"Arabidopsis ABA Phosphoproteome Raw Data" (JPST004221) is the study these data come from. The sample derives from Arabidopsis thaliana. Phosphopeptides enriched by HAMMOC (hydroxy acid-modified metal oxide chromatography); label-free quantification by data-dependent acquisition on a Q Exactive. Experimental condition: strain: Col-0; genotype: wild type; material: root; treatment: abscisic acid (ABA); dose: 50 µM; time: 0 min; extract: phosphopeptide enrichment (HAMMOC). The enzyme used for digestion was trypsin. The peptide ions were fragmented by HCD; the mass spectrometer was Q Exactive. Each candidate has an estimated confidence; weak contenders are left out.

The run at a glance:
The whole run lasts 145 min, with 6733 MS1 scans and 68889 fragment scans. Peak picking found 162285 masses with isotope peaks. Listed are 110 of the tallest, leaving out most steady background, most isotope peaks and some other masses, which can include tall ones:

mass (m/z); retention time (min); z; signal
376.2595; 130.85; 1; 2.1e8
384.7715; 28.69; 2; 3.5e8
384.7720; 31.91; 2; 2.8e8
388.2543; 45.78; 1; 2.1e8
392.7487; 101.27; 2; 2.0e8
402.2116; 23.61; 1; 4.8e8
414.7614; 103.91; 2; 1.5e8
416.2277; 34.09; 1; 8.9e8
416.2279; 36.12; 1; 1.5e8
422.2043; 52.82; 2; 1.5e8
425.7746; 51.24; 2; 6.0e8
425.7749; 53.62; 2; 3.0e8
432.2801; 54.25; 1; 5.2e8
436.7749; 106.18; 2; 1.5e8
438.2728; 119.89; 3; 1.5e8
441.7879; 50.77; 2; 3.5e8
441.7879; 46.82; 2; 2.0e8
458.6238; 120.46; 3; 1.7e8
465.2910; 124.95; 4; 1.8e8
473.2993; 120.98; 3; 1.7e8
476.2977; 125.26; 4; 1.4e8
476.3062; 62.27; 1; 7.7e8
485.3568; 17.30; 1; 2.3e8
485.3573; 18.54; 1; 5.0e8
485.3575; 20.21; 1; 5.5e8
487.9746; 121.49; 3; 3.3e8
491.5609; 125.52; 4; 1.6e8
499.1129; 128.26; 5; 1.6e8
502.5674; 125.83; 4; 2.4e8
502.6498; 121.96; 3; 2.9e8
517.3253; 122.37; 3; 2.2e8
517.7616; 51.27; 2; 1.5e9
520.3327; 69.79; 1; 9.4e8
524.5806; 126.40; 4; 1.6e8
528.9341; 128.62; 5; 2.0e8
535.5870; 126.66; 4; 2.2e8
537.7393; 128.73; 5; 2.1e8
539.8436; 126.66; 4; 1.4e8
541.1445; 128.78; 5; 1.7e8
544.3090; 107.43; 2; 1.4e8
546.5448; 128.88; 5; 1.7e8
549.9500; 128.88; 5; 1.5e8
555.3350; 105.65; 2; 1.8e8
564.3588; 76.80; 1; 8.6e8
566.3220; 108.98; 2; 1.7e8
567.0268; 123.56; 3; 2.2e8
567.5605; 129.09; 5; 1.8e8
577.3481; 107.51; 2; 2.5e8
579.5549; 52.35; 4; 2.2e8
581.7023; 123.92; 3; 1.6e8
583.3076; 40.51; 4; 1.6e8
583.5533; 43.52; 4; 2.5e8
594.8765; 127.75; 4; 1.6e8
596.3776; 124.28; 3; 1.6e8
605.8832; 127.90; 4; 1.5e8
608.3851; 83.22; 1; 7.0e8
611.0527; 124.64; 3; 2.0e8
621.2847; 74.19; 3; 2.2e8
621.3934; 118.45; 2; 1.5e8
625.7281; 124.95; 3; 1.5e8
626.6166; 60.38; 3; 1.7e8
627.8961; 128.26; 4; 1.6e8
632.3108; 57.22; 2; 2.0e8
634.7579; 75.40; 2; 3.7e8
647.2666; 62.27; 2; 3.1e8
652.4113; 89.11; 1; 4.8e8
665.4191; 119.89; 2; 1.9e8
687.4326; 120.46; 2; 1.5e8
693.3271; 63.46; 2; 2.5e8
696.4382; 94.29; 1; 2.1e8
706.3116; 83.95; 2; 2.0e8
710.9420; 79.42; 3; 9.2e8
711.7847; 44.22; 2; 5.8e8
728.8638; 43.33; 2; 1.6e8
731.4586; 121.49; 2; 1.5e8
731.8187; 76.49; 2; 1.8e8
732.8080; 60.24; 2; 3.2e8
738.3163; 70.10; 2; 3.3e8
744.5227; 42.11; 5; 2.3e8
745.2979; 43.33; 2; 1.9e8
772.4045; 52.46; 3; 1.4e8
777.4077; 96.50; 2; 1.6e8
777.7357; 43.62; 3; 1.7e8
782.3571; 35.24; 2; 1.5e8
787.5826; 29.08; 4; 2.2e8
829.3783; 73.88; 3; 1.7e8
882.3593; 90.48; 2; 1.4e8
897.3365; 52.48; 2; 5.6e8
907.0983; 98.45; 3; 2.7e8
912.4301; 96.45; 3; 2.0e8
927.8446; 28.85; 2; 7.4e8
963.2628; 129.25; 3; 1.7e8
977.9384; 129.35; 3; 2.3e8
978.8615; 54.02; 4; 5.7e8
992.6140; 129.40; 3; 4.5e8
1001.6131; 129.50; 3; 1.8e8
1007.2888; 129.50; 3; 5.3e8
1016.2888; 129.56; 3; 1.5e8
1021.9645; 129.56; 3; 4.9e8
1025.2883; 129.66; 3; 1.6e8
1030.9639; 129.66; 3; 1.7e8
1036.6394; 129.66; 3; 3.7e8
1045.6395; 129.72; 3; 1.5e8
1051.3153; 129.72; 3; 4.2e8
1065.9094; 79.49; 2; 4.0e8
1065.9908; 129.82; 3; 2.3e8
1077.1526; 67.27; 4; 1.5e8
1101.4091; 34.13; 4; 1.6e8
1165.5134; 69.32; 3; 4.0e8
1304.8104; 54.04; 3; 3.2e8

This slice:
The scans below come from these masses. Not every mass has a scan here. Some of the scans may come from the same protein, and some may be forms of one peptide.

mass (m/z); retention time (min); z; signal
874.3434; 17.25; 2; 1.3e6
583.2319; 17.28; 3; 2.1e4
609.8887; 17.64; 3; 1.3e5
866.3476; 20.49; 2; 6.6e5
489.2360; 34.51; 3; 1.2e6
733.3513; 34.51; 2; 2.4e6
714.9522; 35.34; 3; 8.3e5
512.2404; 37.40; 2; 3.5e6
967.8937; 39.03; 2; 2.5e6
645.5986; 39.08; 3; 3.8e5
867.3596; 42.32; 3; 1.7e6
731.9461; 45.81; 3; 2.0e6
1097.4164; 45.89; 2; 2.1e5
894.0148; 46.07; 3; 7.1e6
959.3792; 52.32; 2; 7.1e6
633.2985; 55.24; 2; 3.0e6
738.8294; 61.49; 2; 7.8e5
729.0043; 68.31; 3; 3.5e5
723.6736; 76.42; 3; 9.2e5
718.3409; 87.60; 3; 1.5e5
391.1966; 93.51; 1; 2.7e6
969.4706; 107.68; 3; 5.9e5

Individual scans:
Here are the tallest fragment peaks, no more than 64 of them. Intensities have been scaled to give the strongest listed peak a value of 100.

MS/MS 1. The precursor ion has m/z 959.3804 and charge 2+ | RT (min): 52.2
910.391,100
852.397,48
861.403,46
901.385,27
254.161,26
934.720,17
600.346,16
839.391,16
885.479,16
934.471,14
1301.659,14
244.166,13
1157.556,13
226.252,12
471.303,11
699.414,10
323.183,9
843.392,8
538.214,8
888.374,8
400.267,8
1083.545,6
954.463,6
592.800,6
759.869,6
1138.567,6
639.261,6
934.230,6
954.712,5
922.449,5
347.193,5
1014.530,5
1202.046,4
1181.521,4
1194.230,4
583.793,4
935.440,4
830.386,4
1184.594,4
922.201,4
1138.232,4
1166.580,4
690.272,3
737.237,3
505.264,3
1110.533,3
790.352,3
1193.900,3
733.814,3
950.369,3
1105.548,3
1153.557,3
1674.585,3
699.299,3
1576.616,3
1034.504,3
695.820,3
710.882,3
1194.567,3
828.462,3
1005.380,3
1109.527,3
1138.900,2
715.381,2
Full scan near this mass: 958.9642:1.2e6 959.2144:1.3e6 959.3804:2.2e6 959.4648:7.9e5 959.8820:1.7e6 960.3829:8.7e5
Matches:
  [Gln->pyro-Glu]-QELS[Phospho]DTS[Phospho]EGEVEARPK | 0.99
What each peak is:
ion	m/z
precursor-H3PO4++	910.391
y5+	600.346
y8+	885.479
y2+	244.166
y4+	471.303
y6+	699.414
b5-H3PO4+	538.214
y3+	400.267
y10-H3PO4+	1083.545
y11-H3PO4++	592.800
b6-H3PO4+	639.261
y9+	1014.530
y10+	1181.521
y11-H3PO4+	1184.594
b6+	737.237
y14-H3PO4++	790.352
y13-H3PO4++	733.814
precursor-H2O++	950.369
b14+	1674.585
y12++	699.299
b14-H3PO4+	1576.616
y7+	828.462

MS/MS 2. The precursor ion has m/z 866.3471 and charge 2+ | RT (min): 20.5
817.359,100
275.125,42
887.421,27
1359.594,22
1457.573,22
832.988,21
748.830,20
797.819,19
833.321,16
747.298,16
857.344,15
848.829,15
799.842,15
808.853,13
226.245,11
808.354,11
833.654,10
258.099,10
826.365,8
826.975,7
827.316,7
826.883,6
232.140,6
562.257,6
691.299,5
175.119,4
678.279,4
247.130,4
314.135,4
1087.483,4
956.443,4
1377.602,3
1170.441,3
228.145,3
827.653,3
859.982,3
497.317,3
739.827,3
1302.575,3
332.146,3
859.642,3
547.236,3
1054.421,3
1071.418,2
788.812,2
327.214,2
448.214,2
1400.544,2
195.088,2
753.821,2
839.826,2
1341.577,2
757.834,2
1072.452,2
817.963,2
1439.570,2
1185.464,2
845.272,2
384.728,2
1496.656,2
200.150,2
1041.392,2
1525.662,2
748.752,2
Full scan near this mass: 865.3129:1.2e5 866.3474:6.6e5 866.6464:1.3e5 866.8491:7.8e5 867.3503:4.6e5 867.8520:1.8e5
Matches:
  HHGSQMS[Phospho]PVENSEGR | 0.99
What each peak is:
ion	m/z
precursor-H3PO4++	817.359
b2+	275.125
y8+	887.421
y13-H3PO4+	1359.594
y13+	1457.573
y14-H3PO4++	748.830
y14++	797.819
b7-H3PO4+	747.298
precursor-H2O++	857.344
y2+	232.140
y5+	562.257
y6+	691.299
y1+	175.119
b6+	678.279
a2+	247.130
b3-H2O+	314.135
y10-H3PO4+	1087.483
y9-H3PO4+	956.443
b10+	1170.441
y12-H3PO4+	1302.575
b3+	332.146
b5+	547.236
y9+	1054.421
y14-H2O++	788.812
y4+	448.214
y12+	1400.544
int. HG	195.088
y13-H2O+	1439.570
y10+	1185.464
b7+	845.272
y14-H3PO4+	1496.656
b9+	1041.392

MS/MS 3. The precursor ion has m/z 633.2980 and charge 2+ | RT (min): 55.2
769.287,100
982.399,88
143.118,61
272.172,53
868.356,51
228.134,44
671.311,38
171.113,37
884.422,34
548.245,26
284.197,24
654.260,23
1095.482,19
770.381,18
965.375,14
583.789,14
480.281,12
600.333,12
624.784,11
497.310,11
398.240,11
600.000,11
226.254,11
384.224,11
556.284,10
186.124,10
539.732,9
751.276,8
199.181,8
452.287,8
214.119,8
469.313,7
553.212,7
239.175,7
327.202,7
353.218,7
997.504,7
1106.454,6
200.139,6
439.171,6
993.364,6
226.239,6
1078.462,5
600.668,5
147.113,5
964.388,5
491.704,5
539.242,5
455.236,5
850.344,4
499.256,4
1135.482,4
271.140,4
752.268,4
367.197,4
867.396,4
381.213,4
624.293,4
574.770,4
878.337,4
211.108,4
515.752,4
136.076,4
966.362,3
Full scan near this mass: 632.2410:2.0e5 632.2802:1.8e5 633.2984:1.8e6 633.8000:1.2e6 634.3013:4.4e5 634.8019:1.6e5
Matches:
  GIINVDTNS[Phospho]PR | 0.99
What each peak is:
ion	m/z
y6+	769.287
y8+	982.399
a2+	143.118
y2+	272.172
y7+	868.356
int. IN	228.134
y6-H3PO4+	671.311
b2+	171.113
y8-H3PO4+	884.422
y9++	548.245
b3+	284.197
y5+	654.260
y9+	1095.482
y7-H3PO4+	770.381
y8-NH3+	965.375
b5-NH3+	480.281
precursor-NH3++	624.784
b5+	497.310
b4+	398.240
y5-H3PO4+	556.284
int. NV-CO	186.124
y9-NH3++	539.732
y6-H2O+	751.276
int. NV	214.119
a5+	469.313
y4+	553.212
int. INV	327.202
y9-H3PO4+	997.504
int. IN-CO	200.139
y3+	439.171
y9-NH3+	1078.462
y8-H2O+	964.388
y8++	491.704
y9-H2O++	539.242
y4-H3PO4+	455.236
y7-H2O+	850.344
y9-H3PO4++	499.256
y6-NH3+	752.268
b4-NH3+	381.213
precursor-H2O++	624.293

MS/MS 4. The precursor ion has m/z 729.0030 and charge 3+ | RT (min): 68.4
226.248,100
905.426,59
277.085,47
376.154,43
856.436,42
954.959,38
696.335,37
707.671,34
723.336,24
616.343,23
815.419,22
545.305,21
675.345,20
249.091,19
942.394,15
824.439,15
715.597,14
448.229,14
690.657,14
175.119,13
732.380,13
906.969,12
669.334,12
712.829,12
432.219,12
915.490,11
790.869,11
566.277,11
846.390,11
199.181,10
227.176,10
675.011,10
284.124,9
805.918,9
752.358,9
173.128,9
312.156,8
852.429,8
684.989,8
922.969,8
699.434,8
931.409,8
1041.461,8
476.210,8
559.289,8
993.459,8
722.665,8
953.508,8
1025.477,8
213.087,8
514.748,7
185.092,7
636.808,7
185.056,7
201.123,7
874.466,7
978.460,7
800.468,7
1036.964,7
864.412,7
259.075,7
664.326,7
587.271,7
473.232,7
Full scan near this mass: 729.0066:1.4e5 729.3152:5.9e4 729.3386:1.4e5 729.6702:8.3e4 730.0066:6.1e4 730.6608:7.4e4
Matches:
  M[Oxidation]EVTQRPPM[Oxidation]AVT[Phospho]NAVSWR | 0.99
What each peak is:
ion	m/z
y15++	905.426
b2+	277.085
b3+	376.154
y15-H3PO4++	856.436
y16++	954.959
precursor-CH4SO+++	707.671
y7-H3PO4+	815.419
a2+	249.091
y3+	448.229
y1+	175.119
y6+	732.380
y12++	712.829
y13++	790.869
y14-NH3++	846.390
y14-H3PO4++	805.918
int. VT-CO	173.128
b3-CH4SO+	312.156
y16-CH4SO++	922.969
b2-CH4SO+	213.087
b11++	636.808
int. VT	201.123
b2-H2O+	259.075
b10++	587.271

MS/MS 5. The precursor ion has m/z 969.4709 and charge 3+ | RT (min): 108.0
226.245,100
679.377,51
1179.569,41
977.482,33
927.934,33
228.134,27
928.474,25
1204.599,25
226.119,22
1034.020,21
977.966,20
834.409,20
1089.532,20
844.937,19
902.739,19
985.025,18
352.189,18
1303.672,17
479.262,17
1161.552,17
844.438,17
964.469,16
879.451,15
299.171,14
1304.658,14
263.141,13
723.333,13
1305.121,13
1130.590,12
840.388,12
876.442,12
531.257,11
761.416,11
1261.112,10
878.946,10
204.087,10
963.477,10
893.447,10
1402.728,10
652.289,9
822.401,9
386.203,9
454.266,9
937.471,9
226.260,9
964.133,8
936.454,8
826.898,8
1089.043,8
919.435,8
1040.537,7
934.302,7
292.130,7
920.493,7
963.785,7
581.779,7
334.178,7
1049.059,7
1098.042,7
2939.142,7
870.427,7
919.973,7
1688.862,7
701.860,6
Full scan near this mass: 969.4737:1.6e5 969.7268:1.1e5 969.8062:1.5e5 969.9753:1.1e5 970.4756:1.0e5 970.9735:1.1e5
Matches:
  LNASYYQIVS[Phospho]PSTVVGAEISHNFTTK | 0.98
What each peak is:
ion	m/z
y21++	1179.569
y18++	977.482
y17++	927.934
b2+	228.134
y18-H3PO4++	928.474
y11+	1204.599
y19++	1034.020
y7+	834.409
y20-NH3++	1089.532
y16++ iso1	844.937
y19-H3PO4++	985.025
y12+	1303.672
y16++	844.438
y17-H3PO4++ iso1	879.451
b3+	299.171
y21-H3PO4++	1130.590
b7+	840.388
b5-H2O+	531.257
y22++	1261.112
y17-H3PO4++	878.946
precursor-H2O+++	963.477
y13+	1402.728
b4+	386.203
b8-NH3+	936.454
y20-H2O++	1089.043
y17-NH3++	919.435
int. YQ	292.130
precursor-NH3+++	963.785
y20-H3PO4++	1049.059
y20++	1098.042
y13++	701.860

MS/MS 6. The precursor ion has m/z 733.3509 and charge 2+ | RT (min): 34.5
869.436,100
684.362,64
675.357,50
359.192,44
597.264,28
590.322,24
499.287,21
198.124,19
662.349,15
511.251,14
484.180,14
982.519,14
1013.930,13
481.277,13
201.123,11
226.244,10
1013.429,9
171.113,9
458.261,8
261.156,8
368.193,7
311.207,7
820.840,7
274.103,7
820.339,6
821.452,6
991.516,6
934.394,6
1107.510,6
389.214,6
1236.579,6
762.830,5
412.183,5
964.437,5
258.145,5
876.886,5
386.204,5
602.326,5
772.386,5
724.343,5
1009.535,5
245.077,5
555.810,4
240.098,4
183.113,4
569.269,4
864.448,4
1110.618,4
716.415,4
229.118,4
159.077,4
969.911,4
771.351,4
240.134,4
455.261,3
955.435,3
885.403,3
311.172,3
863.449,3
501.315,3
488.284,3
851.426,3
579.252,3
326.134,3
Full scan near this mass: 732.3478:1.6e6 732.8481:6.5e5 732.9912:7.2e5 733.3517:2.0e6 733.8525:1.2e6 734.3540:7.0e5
Matches:
  STS[Phospho]KIPGQEVPDK | 0.80
  S[Phospho]TSKIPGQEVPDK | 0.15
Too few site-determining ions to place the modification firmly.
What each peak is for the leading candidate:
ion	m/z
y8+	869.436
precursor-H3PO4++	684.362
y3+	359.192
b5+	597.264
y11-H3PO4++	590.322
b5-H3PO4+	499.287
int. PGQEV	511.251
b4+	484.180
y9+	982.519
int. EV-CO	201.123
y4+	458.261
b10+	1107.510
int. PGQE	412.183
b4-H3PO4+	386.204
y7+	772.386
precursor-H2O++	724.343
b10-H3PO4+	1009.535
y10++	555.810
a5+	569.269
y10+	1110.618
int. EV	229.118
y8-H2O+	851.426
b5-H2O+	579.252

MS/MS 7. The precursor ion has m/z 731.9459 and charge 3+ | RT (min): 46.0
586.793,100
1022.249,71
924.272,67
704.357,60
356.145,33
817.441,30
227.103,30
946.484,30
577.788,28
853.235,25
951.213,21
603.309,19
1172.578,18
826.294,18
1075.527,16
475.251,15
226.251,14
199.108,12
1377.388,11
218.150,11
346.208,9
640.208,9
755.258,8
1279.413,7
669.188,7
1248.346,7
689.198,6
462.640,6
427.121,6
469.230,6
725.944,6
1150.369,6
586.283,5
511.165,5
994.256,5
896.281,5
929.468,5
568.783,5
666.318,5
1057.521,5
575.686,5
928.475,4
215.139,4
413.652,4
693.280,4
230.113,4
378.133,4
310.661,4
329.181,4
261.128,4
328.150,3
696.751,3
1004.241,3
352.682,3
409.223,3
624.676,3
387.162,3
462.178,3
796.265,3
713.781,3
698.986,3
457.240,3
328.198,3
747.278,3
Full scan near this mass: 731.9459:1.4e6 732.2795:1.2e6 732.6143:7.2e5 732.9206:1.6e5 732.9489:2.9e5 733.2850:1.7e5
Matches:
  DRDS[Phospho]DS[Phospho]DAPEELTQEQAK | 0.99
What each peak is:
ion	m/z
y10++	586.793
b8+	1022.249
b8-H3PO4+	924.272
y6+	704.357
int. PEE	356.145
y7+	817.441
int. PE	227.103
y8+	946.484
y10-H2O++	577.788
b7-H3PO4+	853.235
b7+	951.213
y5+	603.309
y10+	1172.578
y9+	1075.527
y4+	475.251
int. PE-CO	199.108
b11+	1377.388
y2+	218.150
y3+	346.208
b11-H3PO4++	640.208
b11-H3PO4+	1279.413
b5+	669.188
b10+	1248.346
b11++	689.198
b8-H3PO4++	462.640
b7-H3PO4++	427.121
int. PEEL	469.230
precursor-H2O+++	725.944
b10-H3PO4+	1150.369
y5-NH3+	586.283
b9-H3PO4++	511.165
a8+	994.256
y9-H2O+	1057.521
b10-H3PO4++	575.686
y8-H2O+	928.475
int. LT	215.139
int. TQ	230.113
y3-NH3+	329.181
b12-H3PO4++	696.751
b8-H2O+	1004.241
y6++	352.682
y7++	409.223
b10++	624.676
b3+	387.162
b13++	796.265
y4-H2O+	457.240
y3-H2O+	328.198
b13-H3PO4++	747.278

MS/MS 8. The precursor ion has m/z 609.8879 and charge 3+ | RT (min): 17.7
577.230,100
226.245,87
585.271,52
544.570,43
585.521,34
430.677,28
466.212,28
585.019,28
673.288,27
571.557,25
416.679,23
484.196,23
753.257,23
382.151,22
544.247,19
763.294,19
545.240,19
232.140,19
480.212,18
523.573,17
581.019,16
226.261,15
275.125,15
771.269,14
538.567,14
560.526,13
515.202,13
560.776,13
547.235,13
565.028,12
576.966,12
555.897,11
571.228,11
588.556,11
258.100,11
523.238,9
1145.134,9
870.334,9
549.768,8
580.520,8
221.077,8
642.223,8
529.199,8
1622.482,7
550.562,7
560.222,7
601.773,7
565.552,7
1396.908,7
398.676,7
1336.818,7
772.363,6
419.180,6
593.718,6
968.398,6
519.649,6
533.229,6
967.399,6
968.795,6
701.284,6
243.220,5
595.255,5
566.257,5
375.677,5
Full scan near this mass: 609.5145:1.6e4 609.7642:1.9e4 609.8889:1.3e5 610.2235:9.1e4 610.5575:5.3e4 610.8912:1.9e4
Compared with scan 2, the neutral mass is about 95.96 Da heavier. The peaks in common include scan 2's b2+, b5+ and y2+.
Matches:
  HHGSQM[Oxidation]S[Phospho]PVENS[Phospho]EGR | 0.98
What each peak is:
ion	m/z
precursor-H3PO4+++	577.230
b8-H3PO4++	430.677
y6-H3PO4+	673.288
y8++	484.196
y6-H2O+	753.257
b7-H3PO4++	382.151
y5-H3PO4+	544.247
b7-H3PO4+	763.294
y2+	232.140
b9-H3PO4++	480.212
b2+	275.125
y6+	771.269
b5+	547.235
precursor-CH4SO+++	588.556
y7+	870.334
y5+	642.223
b9++	529.199
y7-H3PO4+	772.363
b4+	419.180
b10++	593.718
y8+ iso1	968.398
y8+	967.399

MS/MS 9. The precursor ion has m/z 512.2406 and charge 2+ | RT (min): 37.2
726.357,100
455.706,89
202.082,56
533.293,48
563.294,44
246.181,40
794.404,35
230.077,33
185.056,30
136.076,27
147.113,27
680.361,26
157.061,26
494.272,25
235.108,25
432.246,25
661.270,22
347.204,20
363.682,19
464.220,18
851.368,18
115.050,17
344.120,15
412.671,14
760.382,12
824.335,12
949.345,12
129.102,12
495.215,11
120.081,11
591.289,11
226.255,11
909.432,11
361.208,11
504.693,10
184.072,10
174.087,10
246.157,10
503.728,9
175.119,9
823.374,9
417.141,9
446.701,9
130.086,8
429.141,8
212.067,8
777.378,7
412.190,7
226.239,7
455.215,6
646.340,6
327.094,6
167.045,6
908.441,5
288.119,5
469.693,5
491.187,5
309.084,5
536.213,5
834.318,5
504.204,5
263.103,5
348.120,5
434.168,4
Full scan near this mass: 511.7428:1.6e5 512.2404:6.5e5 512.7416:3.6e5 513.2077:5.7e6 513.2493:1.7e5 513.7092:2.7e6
Matches:
  NN[Deamidated]NFTADVK | 0.80
  N[Deamidated]NNFTADVK | 0.20
Too few site-determining ions to place the modification firmly.
What each peak is for the leading candidate:
ion	m/z
a2+	202.082
y5+	533.293
y2+	246.181
y7+	794.404
b2+	230.077
y1+	147.113
y6+	680.361
y4+	432.246
b3+	344.120
y1-H2O+	129.102
F immonium	120.081
y8+	909.432
y3+	361.208
precursor-NH3++	503.728
y8-NH3++	446.701
y1-NH3+	130.086
b2-H2O+	212.067
y7-NH3+	777.378
y8++	455.215
b3-NH3+	327.094
int. TAD	288.119
b4+	491.187

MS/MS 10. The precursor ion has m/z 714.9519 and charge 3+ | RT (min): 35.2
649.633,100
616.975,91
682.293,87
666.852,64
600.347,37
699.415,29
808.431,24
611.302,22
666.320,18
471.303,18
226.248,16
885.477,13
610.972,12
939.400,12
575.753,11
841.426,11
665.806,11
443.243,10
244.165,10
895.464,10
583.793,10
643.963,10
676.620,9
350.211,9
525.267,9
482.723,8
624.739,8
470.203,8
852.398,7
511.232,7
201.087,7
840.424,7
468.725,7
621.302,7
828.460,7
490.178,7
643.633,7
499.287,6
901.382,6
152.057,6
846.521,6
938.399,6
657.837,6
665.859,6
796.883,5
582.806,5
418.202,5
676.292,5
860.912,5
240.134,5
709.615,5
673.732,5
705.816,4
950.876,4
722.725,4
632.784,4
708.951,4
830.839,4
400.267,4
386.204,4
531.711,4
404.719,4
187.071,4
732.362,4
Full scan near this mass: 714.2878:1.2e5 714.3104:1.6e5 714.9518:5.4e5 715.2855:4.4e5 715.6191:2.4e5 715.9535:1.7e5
Against scan 1, this peptide measures about 225.09 Da heavier. Recurring here: scan 1's y2+, y3+, y4+, y5+, y6+, y7+ and y8+.
Matches:
  KQELS[Phospho]DT[Phospho]S[Phospho]EGEVEARPK | 0.95
What each peak is:
ion	m/z
precursor-H3PO4+++	682.293
y5+	600.347
y6+	699.415
y4+	471.303
y8+	885.477
y8++	443.243
y2+	244.165
y6++	350.211
y7+	828.460
b4+	499.287
b2-NH3+	240.134
b11-H3PO4++	673.732
b11++	722.725
y11-H3PO4++	632.784
precursor-H2O+++	708.951
y3+	400.267
b3+	386.204

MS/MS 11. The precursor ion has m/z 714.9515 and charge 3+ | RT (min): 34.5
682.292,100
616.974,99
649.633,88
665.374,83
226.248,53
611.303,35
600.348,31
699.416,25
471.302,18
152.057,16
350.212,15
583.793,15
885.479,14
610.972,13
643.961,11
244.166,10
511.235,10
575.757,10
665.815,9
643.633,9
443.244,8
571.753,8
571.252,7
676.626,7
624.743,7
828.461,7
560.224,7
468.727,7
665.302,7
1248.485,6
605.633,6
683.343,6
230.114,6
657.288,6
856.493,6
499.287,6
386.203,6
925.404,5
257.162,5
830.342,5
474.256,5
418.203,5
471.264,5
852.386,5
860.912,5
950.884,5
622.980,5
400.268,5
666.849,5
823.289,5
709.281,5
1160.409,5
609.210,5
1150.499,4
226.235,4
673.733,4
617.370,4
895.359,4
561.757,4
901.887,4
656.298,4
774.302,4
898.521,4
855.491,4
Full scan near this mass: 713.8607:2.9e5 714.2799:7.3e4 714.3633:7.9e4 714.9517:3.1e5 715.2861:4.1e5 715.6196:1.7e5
The same precursor as scan 10. Shared peaks include that scan's y3+, y4+, y5+, y6+, y6++, y7+, y8+ and y8++.
Matches:
  KQELS[Phospho]DT[Phospho]S[Phospho]EGEVEARPK | 0.95
What each peak is:
ion	m/z
precursor-H3PO4+++	682.292
y5+	600.348
y6+	699.416
y4+	471.302
y6++	350.212
y8+	885.479
y2+	244.166
y8++	443.244
y7+	828.461
b6-H3PO4+	683.343
b4+	499.287
b3+	386.203
b2+	257.162
y14-H3PO4++	830.342
y3+	400.268
precursor-NH3+++	709.281
b10-H3PO4++	609.210
b11-H3PO4++	673.733

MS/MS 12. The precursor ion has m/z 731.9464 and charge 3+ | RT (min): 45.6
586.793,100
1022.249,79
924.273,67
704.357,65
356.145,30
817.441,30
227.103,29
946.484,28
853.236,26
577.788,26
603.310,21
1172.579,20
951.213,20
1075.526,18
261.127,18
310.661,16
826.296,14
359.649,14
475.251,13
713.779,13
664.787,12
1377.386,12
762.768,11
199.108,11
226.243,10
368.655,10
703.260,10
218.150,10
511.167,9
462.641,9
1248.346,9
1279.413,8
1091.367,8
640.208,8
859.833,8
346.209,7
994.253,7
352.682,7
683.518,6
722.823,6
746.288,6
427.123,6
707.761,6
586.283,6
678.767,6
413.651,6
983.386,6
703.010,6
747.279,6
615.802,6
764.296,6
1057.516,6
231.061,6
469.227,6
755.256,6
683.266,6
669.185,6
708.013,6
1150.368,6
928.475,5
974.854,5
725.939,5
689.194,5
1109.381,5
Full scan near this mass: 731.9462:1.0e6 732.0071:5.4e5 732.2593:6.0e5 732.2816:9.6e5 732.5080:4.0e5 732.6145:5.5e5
Same precursor as scan 7 and at about the same time. The peaks in common include that scan's y5+, y6+, y6++, y7+, y8+, y9+, y10+ and y10++.
Matches:
  DRDS[Phospho]DS[Phospho]DAPEELTQEQAK | 0.99
What each peak is:
ion	m/z
y10++	586.793
b8+	1022.249
b8-H3PO4+	924.273
y6+	704.357
int. PEE	356.145
y7+	817.441
int. PE	227.103
y8+	946.484
b7-H3PO4+	853.236
y10-H2O++	577.788
y5+	603.310
y10+	1172.579
b7+	951.213
y9+	1075.526
y4+	475.251
b11+	1377.386
int. PE-CO	199.108
y2+	218.150
b9-H3PO4++	511.167
b8-H3PO4++	462.641
b10+	1248.346
b11-H3PO4+	1279.413
b11-H3PO4++	640.208
y3+	346.209
a8+	994.253
y6++	352.682
b7-H3PO4++	427.123
y5-NH3+	586.283
b13-H3PO4++	747.279
y9-H2O+	1057.516
int. PEEL	469.227
b5+	669.185
b10-H3PO4+	1150.368
y8-H2O+	928.475
precursor-H2O+++	725.939
b11++	689.194

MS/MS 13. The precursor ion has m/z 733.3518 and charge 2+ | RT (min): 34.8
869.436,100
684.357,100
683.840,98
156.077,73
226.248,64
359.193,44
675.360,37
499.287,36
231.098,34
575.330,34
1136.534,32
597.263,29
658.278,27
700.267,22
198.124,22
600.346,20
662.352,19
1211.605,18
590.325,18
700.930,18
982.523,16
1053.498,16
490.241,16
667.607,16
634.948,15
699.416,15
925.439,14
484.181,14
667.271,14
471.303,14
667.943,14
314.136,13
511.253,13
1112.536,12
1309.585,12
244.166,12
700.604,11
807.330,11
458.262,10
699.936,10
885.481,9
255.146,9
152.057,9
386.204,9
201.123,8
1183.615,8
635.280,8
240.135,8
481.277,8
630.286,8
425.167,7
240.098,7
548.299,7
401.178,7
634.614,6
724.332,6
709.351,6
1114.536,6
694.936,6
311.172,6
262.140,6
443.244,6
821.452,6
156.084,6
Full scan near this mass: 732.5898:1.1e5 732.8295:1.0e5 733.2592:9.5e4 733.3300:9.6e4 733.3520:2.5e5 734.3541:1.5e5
Matches:
  STS[Phospho]KIPGQEVPDK | 0.70
  S[Phospho]TSKIPGQEVPDK | 0.25
Too few site-determining ions to place the modification firmly.
What each peak is for the leading candidate:
ion	m/z
y8+	869.436
precursor-H3PO4++	684.357
y3+	359.193
b5-H3PO4+	499.287
b5+	597.263
y11-H3PO4++	590.325
y9+	982.523
b4+	484.181
int. PGQEV	511.253
y4+	458.262
b4-H3PO4+	386.204
y2+	262.140

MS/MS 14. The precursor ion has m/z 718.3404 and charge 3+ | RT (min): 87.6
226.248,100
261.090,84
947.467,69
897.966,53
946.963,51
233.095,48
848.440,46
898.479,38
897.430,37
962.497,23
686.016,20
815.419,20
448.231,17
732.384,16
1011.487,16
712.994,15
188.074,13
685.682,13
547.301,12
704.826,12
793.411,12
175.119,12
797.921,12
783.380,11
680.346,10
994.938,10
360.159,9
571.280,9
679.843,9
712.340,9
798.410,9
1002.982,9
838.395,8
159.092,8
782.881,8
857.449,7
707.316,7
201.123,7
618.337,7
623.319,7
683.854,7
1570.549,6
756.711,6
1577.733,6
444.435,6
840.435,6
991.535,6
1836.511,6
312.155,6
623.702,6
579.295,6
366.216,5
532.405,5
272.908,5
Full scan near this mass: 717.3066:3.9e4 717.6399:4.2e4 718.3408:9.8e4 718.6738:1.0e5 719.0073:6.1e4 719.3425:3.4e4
Against scan 4, the neutral mass is about 31.99 Da lighter. The peaks in common include that scan's y1+, y3+ and y6+. Moved by the same mass, divided by the ion's charge: that scan's b10++ to 571.280.
Matches:
  MEVTQRPPMAVT[Phospho]NAVSWR | 0.99
What each peak is:
ion	m/z
b2+	261.090
y16++ iso1	947.467
y16++	946.963
a2+	233.095
y15-H3PO4++	848.440
y15++	897.430
y17-H3PO4++	962.497
precursor-H3PO4+++ iso1	686.016
y7-H3PO4+	815.419
y3+	448.231
y6+	732.384
y17++	1011.487
precursor-H3PO4+++	685.682
y4+	547.301
y12++	704.826
y1+	175.119
y14-H3PO4++	797.921
y13++ iso1	783.380
b3+	360.159
b10++	571.280
precursor-H2O+++	712.340
y17-NH3++	1002.982
y14-NH3++	838.395
W immonium	159.092
y13++	782.881
int. VT	201.123
y5+	618.337

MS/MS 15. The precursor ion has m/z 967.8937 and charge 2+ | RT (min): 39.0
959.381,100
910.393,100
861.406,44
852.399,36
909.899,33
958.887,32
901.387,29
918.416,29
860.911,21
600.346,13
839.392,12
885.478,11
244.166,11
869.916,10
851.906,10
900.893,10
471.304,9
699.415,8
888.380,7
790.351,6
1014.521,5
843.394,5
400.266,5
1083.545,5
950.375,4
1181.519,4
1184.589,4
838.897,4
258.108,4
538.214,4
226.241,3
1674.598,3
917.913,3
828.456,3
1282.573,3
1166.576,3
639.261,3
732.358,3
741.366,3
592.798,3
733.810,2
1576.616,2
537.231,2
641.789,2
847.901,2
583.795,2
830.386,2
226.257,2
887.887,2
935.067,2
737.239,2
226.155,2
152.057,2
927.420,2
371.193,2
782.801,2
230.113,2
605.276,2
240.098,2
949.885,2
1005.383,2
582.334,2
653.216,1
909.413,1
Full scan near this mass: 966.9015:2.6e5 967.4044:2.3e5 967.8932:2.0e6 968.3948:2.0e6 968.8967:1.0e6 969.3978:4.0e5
Compared with scan 1, this peptide measures about 17.03 Da heavier. Recurring here: scan 1's y3+, y4+, y5+, y6+, y7+, y8+, y9+ and y10+.
Matches:
  QELS[Phospho]DTS[Phospho]EGEVEARPK | 0.99
What each peak is:
ion	m/z
precursor-NH3++	959.381
precursor-H2O++	958.887
y5+	600.346
y8+	885.478
y2+	244.166
y4+	471.304
y6+	699.415
y14-H3PO4++	790.351
y9+	1014.521
y3+	400.266
y10-H3PO4+	1083.545
y10+	1181.519
y11-H3PO4+	1184.589
b2+	258.108
b14-NH3+	1674.598
y7+	828.456
y11+	1282.573
y11-H3PO4++	592.798
y13-H3PO4++	733.810
y11++	641.789
b6-NH3+	737.239
y2-H2O+	226.155
b3+	371.193
y13++	782.801
a2+	230.113
b2-H2O+	240.098
y5-H2O+	582.334
b5+	653.216

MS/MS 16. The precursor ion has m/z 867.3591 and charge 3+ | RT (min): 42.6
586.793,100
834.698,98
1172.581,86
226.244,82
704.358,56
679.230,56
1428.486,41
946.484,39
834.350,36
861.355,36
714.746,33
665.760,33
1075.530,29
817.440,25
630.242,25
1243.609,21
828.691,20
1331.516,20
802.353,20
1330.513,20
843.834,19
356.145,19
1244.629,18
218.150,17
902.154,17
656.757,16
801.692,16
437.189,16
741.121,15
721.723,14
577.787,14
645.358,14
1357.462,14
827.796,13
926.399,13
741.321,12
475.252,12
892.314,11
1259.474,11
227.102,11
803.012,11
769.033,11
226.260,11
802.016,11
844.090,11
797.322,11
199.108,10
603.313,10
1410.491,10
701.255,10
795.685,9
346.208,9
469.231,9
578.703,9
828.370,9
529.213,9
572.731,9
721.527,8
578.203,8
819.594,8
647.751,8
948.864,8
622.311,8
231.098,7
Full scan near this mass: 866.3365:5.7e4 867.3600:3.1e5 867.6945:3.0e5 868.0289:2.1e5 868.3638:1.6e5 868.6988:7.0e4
Relative to scan 12, the neutral mass is about 406.24 Da heavier. Recurring here: that scan's y4+, y5+, y6+, y7+, y8+, y9+, y10+ and y10++. Moved by the same mass, divided by the ion's charge: that scan's b7+ to 1357.462 (b11+ here), b8+ to 1428.486 (b12+ here), b11++ to 892.314 (b15++ here).
Matches:
  [Acetyl]-SDNKDRDS[Phospho]DSDAPEELTQEQAK | 0.75
  [Acetyl]-S[Phospho]DNKDRDSDSDAPEELTQEQAK | 0.25
Too few site-determining ions to place the modification firmly.
What each peak is for the leading candidate:
ion	m/z
y10++	586.793
precursor-H3PO4+++	834.698
y10+	1172.581
y6+	704.358
b11++	679.230
b12+	1428.486
y8+	946.484
precursor-H2O+++	861.355
b12++	714.746
b12-H3PO4++	665.760
y9+	1075.530
y7+	817.440
b11-H3PO4++	630.242
y11+	1243.609
b12-H3PO4+ iso1	1331.516
b12-H3PO4+	1330.513
int. PEE	356.145
y2+	218.150
b7++	437.189
y10-H2O++	577.787
b11+	1357.462
b14++	827.796
b6-NH3+	741.321
y4+	475.252
b15++	892.314
b11-H3PO4+	1259.474
int. PE	227.102
int. PE-CO	199.108
y5+	603.313
b12-H2O+	1410.491
y3+	346.208
int. PEEL	469.231
b9++ iso1	578.703
b9-H3PO4++	529.213
b10-H3PO4++	572.731
b9++	578.203
b16++	948.864
y11++	622.311

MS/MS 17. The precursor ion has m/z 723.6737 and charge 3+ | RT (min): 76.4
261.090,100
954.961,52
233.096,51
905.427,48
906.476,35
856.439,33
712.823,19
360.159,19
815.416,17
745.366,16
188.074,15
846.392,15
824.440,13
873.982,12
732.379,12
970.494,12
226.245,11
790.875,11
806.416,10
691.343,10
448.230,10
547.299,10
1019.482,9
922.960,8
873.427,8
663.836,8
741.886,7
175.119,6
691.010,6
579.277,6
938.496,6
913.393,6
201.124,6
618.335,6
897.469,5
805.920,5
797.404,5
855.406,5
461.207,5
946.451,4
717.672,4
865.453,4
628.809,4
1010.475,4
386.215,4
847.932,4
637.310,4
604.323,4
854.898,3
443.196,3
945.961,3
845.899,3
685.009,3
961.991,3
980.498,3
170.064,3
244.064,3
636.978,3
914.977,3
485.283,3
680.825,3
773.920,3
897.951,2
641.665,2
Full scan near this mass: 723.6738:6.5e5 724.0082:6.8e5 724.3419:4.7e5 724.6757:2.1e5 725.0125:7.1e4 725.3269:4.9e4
Against scan 4, this peptide measures about 15.99 Da lighter. The peaks in common include that scan's y1+, y3+, y6+, y12++, y13++, y15++ and y16++. Moved by the same mass, divided by the ion's charge: scan 4's b2+ to 261.090, b3+ to 360.159, b10++ to 579.277, b11++ to 628.809.
Matches:
  MEVTQRPPM[Oxidation]AVT[Phospho]NAVSWR | 0.99
What each peak is:
ion	m/z
b2+	261.090
y16++	954.961
a2+	233.096
y15++	905.427
y15-H3PO4++	856.439
y12++	712.823
b3+	360.159
y7-H3PO4+	815.416
b6+	745.366
y14-NH3++	846.392
y6+	732.379
y17-H3PO4++	970.494
y13++	790.875
y14-H3PO4++ iso1	806.416
precursor-H3PO4+++ iso1	691.343
y3+	448.230
y4+	547.299
y17++	1019.482
y16-CH4SO++	922.960
y15-CH4SO++	873.427
y12-H3PO4++	663.836
y13-H3PO4++	741.886
y1+	175.119
precursor-H3PO4+++	691.010
b10++	579.277
y7+	913.393
int. VT	201.124
y5+	618.335
y14-H3PO4++	805.920
y14++ iso1	855.406
b4+	461.207
y16-NH3++	946.451
precursor-H2O+++	717.672
b11++	628.809
y17-H2O++	1010.475
int. TQR	386.215
y16+++ iso1	637.310
y14++	854.898
b4-H2O+	443.196
y16-H2O++	945.961
y14-H2O++	845.899
y16+++	636.978
int. VTQR	485.283
y12-CH4SO++	680.825

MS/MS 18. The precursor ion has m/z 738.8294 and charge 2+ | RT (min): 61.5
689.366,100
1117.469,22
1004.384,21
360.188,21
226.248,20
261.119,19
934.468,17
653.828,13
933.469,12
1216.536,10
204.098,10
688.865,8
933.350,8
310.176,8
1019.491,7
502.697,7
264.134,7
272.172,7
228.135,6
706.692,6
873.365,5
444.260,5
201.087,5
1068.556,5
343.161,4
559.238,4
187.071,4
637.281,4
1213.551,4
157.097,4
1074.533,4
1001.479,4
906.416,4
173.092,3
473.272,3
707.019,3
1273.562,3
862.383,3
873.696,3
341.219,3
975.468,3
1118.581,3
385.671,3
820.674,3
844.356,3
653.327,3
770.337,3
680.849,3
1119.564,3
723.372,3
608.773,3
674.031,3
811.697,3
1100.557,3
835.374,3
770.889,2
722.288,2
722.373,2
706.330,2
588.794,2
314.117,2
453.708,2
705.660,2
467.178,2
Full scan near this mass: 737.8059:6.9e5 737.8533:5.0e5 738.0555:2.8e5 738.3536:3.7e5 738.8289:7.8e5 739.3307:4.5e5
Matches:
  EGRTDESNDLVQN | 0.60
  another sequence or form | 0.40
What each peak is:
ion	m/z
b10+	1117.469
b9+	1004.384
y3+	360.188
y2+	261.119
b11+	1216.536
b9++	502.697
y3-NH3+	343.161
b5+	559.238
b2+	187.071
y11-NH3++	637.281
y4+	473.272
y11-NH3+	1273.562
int. LVQ	341.219
b11++	608.773

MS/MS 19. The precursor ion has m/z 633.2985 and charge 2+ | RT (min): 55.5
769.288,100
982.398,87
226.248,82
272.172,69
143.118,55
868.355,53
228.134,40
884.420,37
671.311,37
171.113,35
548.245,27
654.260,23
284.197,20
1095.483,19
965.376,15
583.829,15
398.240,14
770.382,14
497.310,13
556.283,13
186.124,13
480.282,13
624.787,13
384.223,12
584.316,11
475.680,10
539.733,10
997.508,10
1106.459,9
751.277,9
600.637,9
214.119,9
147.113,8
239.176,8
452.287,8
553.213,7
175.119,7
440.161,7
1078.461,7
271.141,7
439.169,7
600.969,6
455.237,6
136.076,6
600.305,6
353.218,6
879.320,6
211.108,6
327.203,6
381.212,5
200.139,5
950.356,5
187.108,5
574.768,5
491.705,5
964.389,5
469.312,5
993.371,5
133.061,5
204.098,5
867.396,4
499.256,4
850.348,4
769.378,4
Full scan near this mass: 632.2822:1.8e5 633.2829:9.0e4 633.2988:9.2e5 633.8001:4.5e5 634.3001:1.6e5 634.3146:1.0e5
Same precursor as scan 3 and at about the same time. The peaks in common include that scan's y4+, y5+, y6+, y7+, y8+, y8++, y9+ and y9++.
Matches:
  GIINVDTNS[Phospho]PR | 0.99
What each peak is:
ion	m/z
y6+	769.288
y8+	982.398
y2+	272.172
a2+	143.118
y7+	868.355
int. IN	228.134
y8-H3PO4+	884.420
y6-H3PO4+	671.311
b2+	171.113
y9++	548.245
y5+	654.260
b3+	284.197
y9+	1095.483
y8-NH3+	965.376
b4+	398.240
y7-H3PO4+	770.382
b5+	497.310
y5-H3PO4+	556.283
int. NV-CO	186.124
b5-NH3+	480.282
precursor-NH3++	624.787
y9-NH3++	539.733
y9-H3PO4+	997.508
y6-H2O+	751.277
int. NV	214.119
y4+	553.213
y1+	175.119
y9-NH3+	1078.461
y3+	439.169
y4-H3PO4+	455.237
int. INV	327.203
b4-NH3+	381.212
int. IN-CO	200.139
y8++	491.705
y8-H2O+	964.389
a5+	469.312
y9-H3PO4++	499.256
y7-H2O+	850.348

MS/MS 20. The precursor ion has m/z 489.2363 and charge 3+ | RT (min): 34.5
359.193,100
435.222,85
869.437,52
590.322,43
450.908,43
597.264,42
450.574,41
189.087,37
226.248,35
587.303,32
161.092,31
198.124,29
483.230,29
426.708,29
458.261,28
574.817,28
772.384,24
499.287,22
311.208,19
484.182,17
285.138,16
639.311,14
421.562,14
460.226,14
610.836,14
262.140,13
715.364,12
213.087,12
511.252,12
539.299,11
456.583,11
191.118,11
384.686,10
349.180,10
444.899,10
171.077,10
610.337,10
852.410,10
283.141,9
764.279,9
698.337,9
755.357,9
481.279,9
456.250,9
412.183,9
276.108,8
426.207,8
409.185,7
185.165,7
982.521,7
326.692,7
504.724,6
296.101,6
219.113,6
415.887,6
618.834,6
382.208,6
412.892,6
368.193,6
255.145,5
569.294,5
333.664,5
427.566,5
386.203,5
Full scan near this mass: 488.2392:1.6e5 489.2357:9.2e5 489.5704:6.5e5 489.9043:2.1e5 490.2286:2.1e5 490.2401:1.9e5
Matches:
  STS[Phospho]KIPGQEVPDK | 0.98
What each peak is:
ion	m/z
y3+	359.193
y8++	435.222
y8+	869.437
y11-H3PO4++	590.322
b5+	597.264
b2+	189.087
y5+	587.303
a2+	161.092
precursor-H2O+++	483.230
y8-NH3++	426.708
y4+	458.261
y7+	772.384
b5-H3PO4+	499.287
b4+	484.182
y11++	639.311
y12+++	460.226
y2+	262.140
y6+	715.364
int. PD	213.087
int. PGQEV	511.252
y6-H2O++	349.180
b2-H2O+	171.077
y8-NH3+	852.410
int. PGQ	283.141
y6-NH3+	698.337
y7-NH3+	755.357
int. PGQE	412.183
int. S[Phospho]KI	409.185
y9+	982.521
b9++	504.724
int. S[Phospho]K	296.101
y5-H2O+	569.294
b4-H3PO4+	386.203

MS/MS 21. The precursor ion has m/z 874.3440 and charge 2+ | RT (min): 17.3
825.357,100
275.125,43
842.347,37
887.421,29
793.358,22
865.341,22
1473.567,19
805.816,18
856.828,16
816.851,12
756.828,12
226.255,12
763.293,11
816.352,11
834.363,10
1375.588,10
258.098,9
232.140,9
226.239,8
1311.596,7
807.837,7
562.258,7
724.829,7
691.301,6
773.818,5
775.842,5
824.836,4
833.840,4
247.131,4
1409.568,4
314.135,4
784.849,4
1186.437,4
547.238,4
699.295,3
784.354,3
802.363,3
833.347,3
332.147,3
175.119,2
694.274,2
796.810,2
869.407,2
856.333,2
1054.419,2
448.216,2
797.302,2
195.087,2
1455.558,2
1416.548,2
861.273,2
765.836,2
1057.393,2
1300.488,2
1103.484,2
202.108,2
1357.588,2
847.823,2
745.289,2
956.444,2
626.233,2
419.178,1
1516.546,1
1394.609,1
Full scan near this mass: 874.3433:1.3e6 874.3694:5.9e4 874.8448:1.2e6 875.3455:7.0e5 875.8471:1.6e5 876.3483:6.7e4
Compared with scan 8, the neutral mass is about 79.97 Da lighter. Recurring here: scan 8's b2+, b4+, b5+ and y2+. Moved by the same mass: scan 8's y5+ to 562.258, y6+ to 691.301, y8+ to 887.421.
Matches:
  HHGSQM[Oxidation]S[Phospho]PVENSEGR | 0.99
What each peak is:
ion	m/z
precursor-H3PO4++	825.357
b2+	275.125
precursor-CH4SO++	842.347
y8+	887.421
precursor-H2O++	865.341
y13+	1473.567
y14++	805.816
y14-H3PO4++	756.828
b7-H3PO4+	763.293
y13-H3PO4+	1375.588
y2+	232.140
y5+	562.258
y6+	691.301
y14-CH4SO++	773.818
a2+	247.131
y13-CH4SO+	1409.568
b3-H2O+	314.135
b10+	1186.437
b5+	547.238
b3+	332.147
y1+	175.119
b6+	694.274
y14-H2O++	796.810
y8-H2O+	869.407
y9+	1054.419
y4+	448.216
y14-NH3++	797.302
int. HG	195.087
y13-H2O+	1455.558
y12+	1416.548
b7+	861.273
b9+	1057.393
b11+	1300.488
y10-H3PO4+	1103.484
y9-H3PO4+	956.444
b4+	419.178
b13+	1516.546

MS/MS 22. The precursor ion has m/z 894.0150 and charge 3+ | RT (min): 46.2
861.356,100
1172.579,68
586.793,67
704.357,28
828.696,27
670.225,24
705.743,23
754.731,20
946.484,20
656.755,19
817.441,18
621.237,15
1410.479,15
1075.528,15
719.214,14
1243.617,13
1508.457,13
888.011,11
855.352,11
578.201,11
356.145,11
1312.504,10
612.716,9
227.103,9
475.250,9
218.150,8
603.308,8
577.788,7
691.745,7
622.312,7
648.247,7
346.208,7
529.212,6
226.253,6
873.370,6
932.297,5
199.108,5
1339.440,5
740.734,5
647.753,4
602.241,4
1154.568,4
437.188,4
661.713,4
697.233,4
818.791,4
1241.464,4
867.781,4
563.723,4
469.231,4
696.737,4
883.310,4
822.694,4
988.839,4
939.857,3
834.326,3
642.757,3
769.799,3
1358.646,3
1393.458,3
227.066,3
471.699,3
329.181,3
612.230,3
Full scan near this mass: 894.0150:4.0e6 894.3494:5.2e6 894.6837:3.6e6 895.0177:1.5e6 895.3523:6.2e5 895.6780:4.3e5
Against scan 12, this peptide measures about 486.21 Da heavier. The peaks in common include scan 12's y4+, y5+, y6+, y7+, y8+, y9+, y10+ and y10++. Shifted by that mass, divided by the ion's charge: scan 12's b8+ to 1508.457 (b12+ here), b11++ to 932.297 (b15++ here).
Matches:
  [Acetyl]-SDNKDRDS[Phospho]DS[Phospho]DAPEELTQEQAK | 0.99
What each peak is:
ion	m/z
precursor-H3PO4+++	861.356
y10+	1172.579
y10++	586.793
y6+	704.357
b11-H3PO4++	670.225
b12-H3PO4++	705.743
b12++	754.731
y8+	946.484
y7+	817.441
b12-H3PO4+	1410.479
y9+	1075.528
b11++	719.214
y11+	1243.617
b12+	1508.457
precursor-H2O+++	888.011
b7-H2O+	855.352
b9++	578.201
int. PEE	356.145
b10-H3PO4++	612.716
int. PE	227.103
y4+	475.250
y2+	218.150
y5+	603.308
y10-H2O++	577.788
y11++	622.312
y3+	346.208
b9-H3PO4++	529.212
b7+	873.370
b15++	932.297
int. PE-CO	199.108
b11-H3PO4+	1339.440
b5+	602.241
y10-H2O+	1154.568
b7++	437.188
b14-H3PO4++	818.791
b14++	867.781
int. PEEL	469.231
b15-H3PO4++	883.310
b16++	988.839
b16-H3PO4++	939.857
y12+	1358.646
b2-H2O+	227.066
b8-H3PO4++	471.699
y3-NH3+	329.181

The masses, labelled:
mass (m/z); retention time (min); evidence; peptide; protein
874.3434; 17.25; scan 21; HHGSQM[Oxidation]S[Phospho]PVENSEGR; srm102
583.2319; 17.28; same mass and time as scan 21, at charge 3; HHGSQM[Oxidation]S[Phospho]PVENSEGR; srm102
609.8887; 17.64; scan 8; HHGSQM[Oxidation]S[Phospho]PVENS[Phospho]EGR; srm102
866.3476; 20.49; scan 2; HHGSQMS[Phospho]PVENSEGR; srm102
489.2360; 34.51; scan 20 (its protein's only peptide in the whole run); STS[Phospho]KIPGQEVPDK; MFC19.15 (rests on one peptide)
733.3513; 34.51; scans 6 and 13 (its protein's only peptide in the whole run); STS[Phospho]KIPGQEVPDK (site uncertain); MFC19.15 (rests on one peptide)
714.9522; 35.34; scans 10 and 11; KQELS[Phospho]DT[Phospho]S[Phospho]EGEVEARPK; srm102
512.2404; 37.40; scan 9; NN[Deamidated]NFTADVK (site uncertain); VDAC3
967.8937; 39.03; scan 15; QELS[Phospho]DTS[Phospho]EGEVEARPK; srm102
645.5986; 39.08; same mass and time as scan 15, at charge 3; QELS[Phospho]DTS[Phospho]EGEVEARPK; srm102
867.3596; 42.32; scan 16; [Acetyl]-SDNKDRDS[Phospho]DSDAPEELTQEQAK (site uncertain); Uncharacterized protein (A0A5S9XZC8)
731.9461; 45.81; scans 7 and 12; DRDS[Phospho]DS[Phospho]DAPEELTQEQAK; Uncharacterized protein (A0A5S9XZC8)
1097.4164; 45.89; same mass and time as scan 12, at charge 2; DRDS[Phospho]DS[Phospho]DAPEELTQEQAK; Uncharacterized protein (A0A5S9XZC8)
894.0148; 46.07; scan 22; [Acetyl]-SDNKDRDS[Phospho]DS[Phospho]DAPEELTQEQAK; Uncharacterized protein (A0A5S9XZC8)
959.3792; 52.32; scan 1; [Gln->pyro-Glu]-QELS[Phospho]DTS[Phospho]EGEVEARPK; srm102
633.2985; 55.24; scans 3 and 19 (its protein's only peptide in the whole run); GIINVDTNS[Phospho]PR; WRKY14 (rests on one peptide)
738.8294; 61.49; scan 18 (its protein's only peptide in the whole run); EGRTDESNDLVQN (uncertain); hypothetical protein (A0A7G2EKQ1), if the peptide is right (rests on one peptide)
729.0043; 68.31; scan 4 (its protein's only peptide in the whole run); M[Oxidation]EVTQRPPM[Oxidation]AVT[Phospho]NAVSWR; AP1M2 (rests on one peptide)
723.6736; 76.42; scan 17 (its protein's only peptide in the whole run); MEVTQRPPM[Oxidation]AVT[Phospho]NAVSWR; AP1M2 (rests on one peptide)
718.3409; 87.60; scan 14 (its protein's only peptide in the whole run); MEVTQRPPMAVT[Phospho]NAVSWR; AP1M2 (rests on one peptide)
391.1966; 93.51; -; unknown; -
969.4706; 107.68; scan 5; LNASYYQIVS[Phospho]PSTVVGAEISHNFTTK; VDAC3

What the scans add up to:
- Scans 1, 2, 8, 10, 11, 15 and 21: 3 peptides of SRM102 (srm102, Q9FYB2). These scans cover residues 722-736 and 846-862 of its 894 residues.
- Scans 5 and 9: 2 peptides of Mitochondrial outer membrane protein porin 3 (VDAC3, Q9SMX3). These scans cover residues 62-70 and 182-207 of its 274 residues.
- Scans 7, 12, 16 and 22: 2 peptides of Uncharacterized protein (At4g37090, A0A5S9XZC8). These scans cover residues 2-23 of its 186 residues.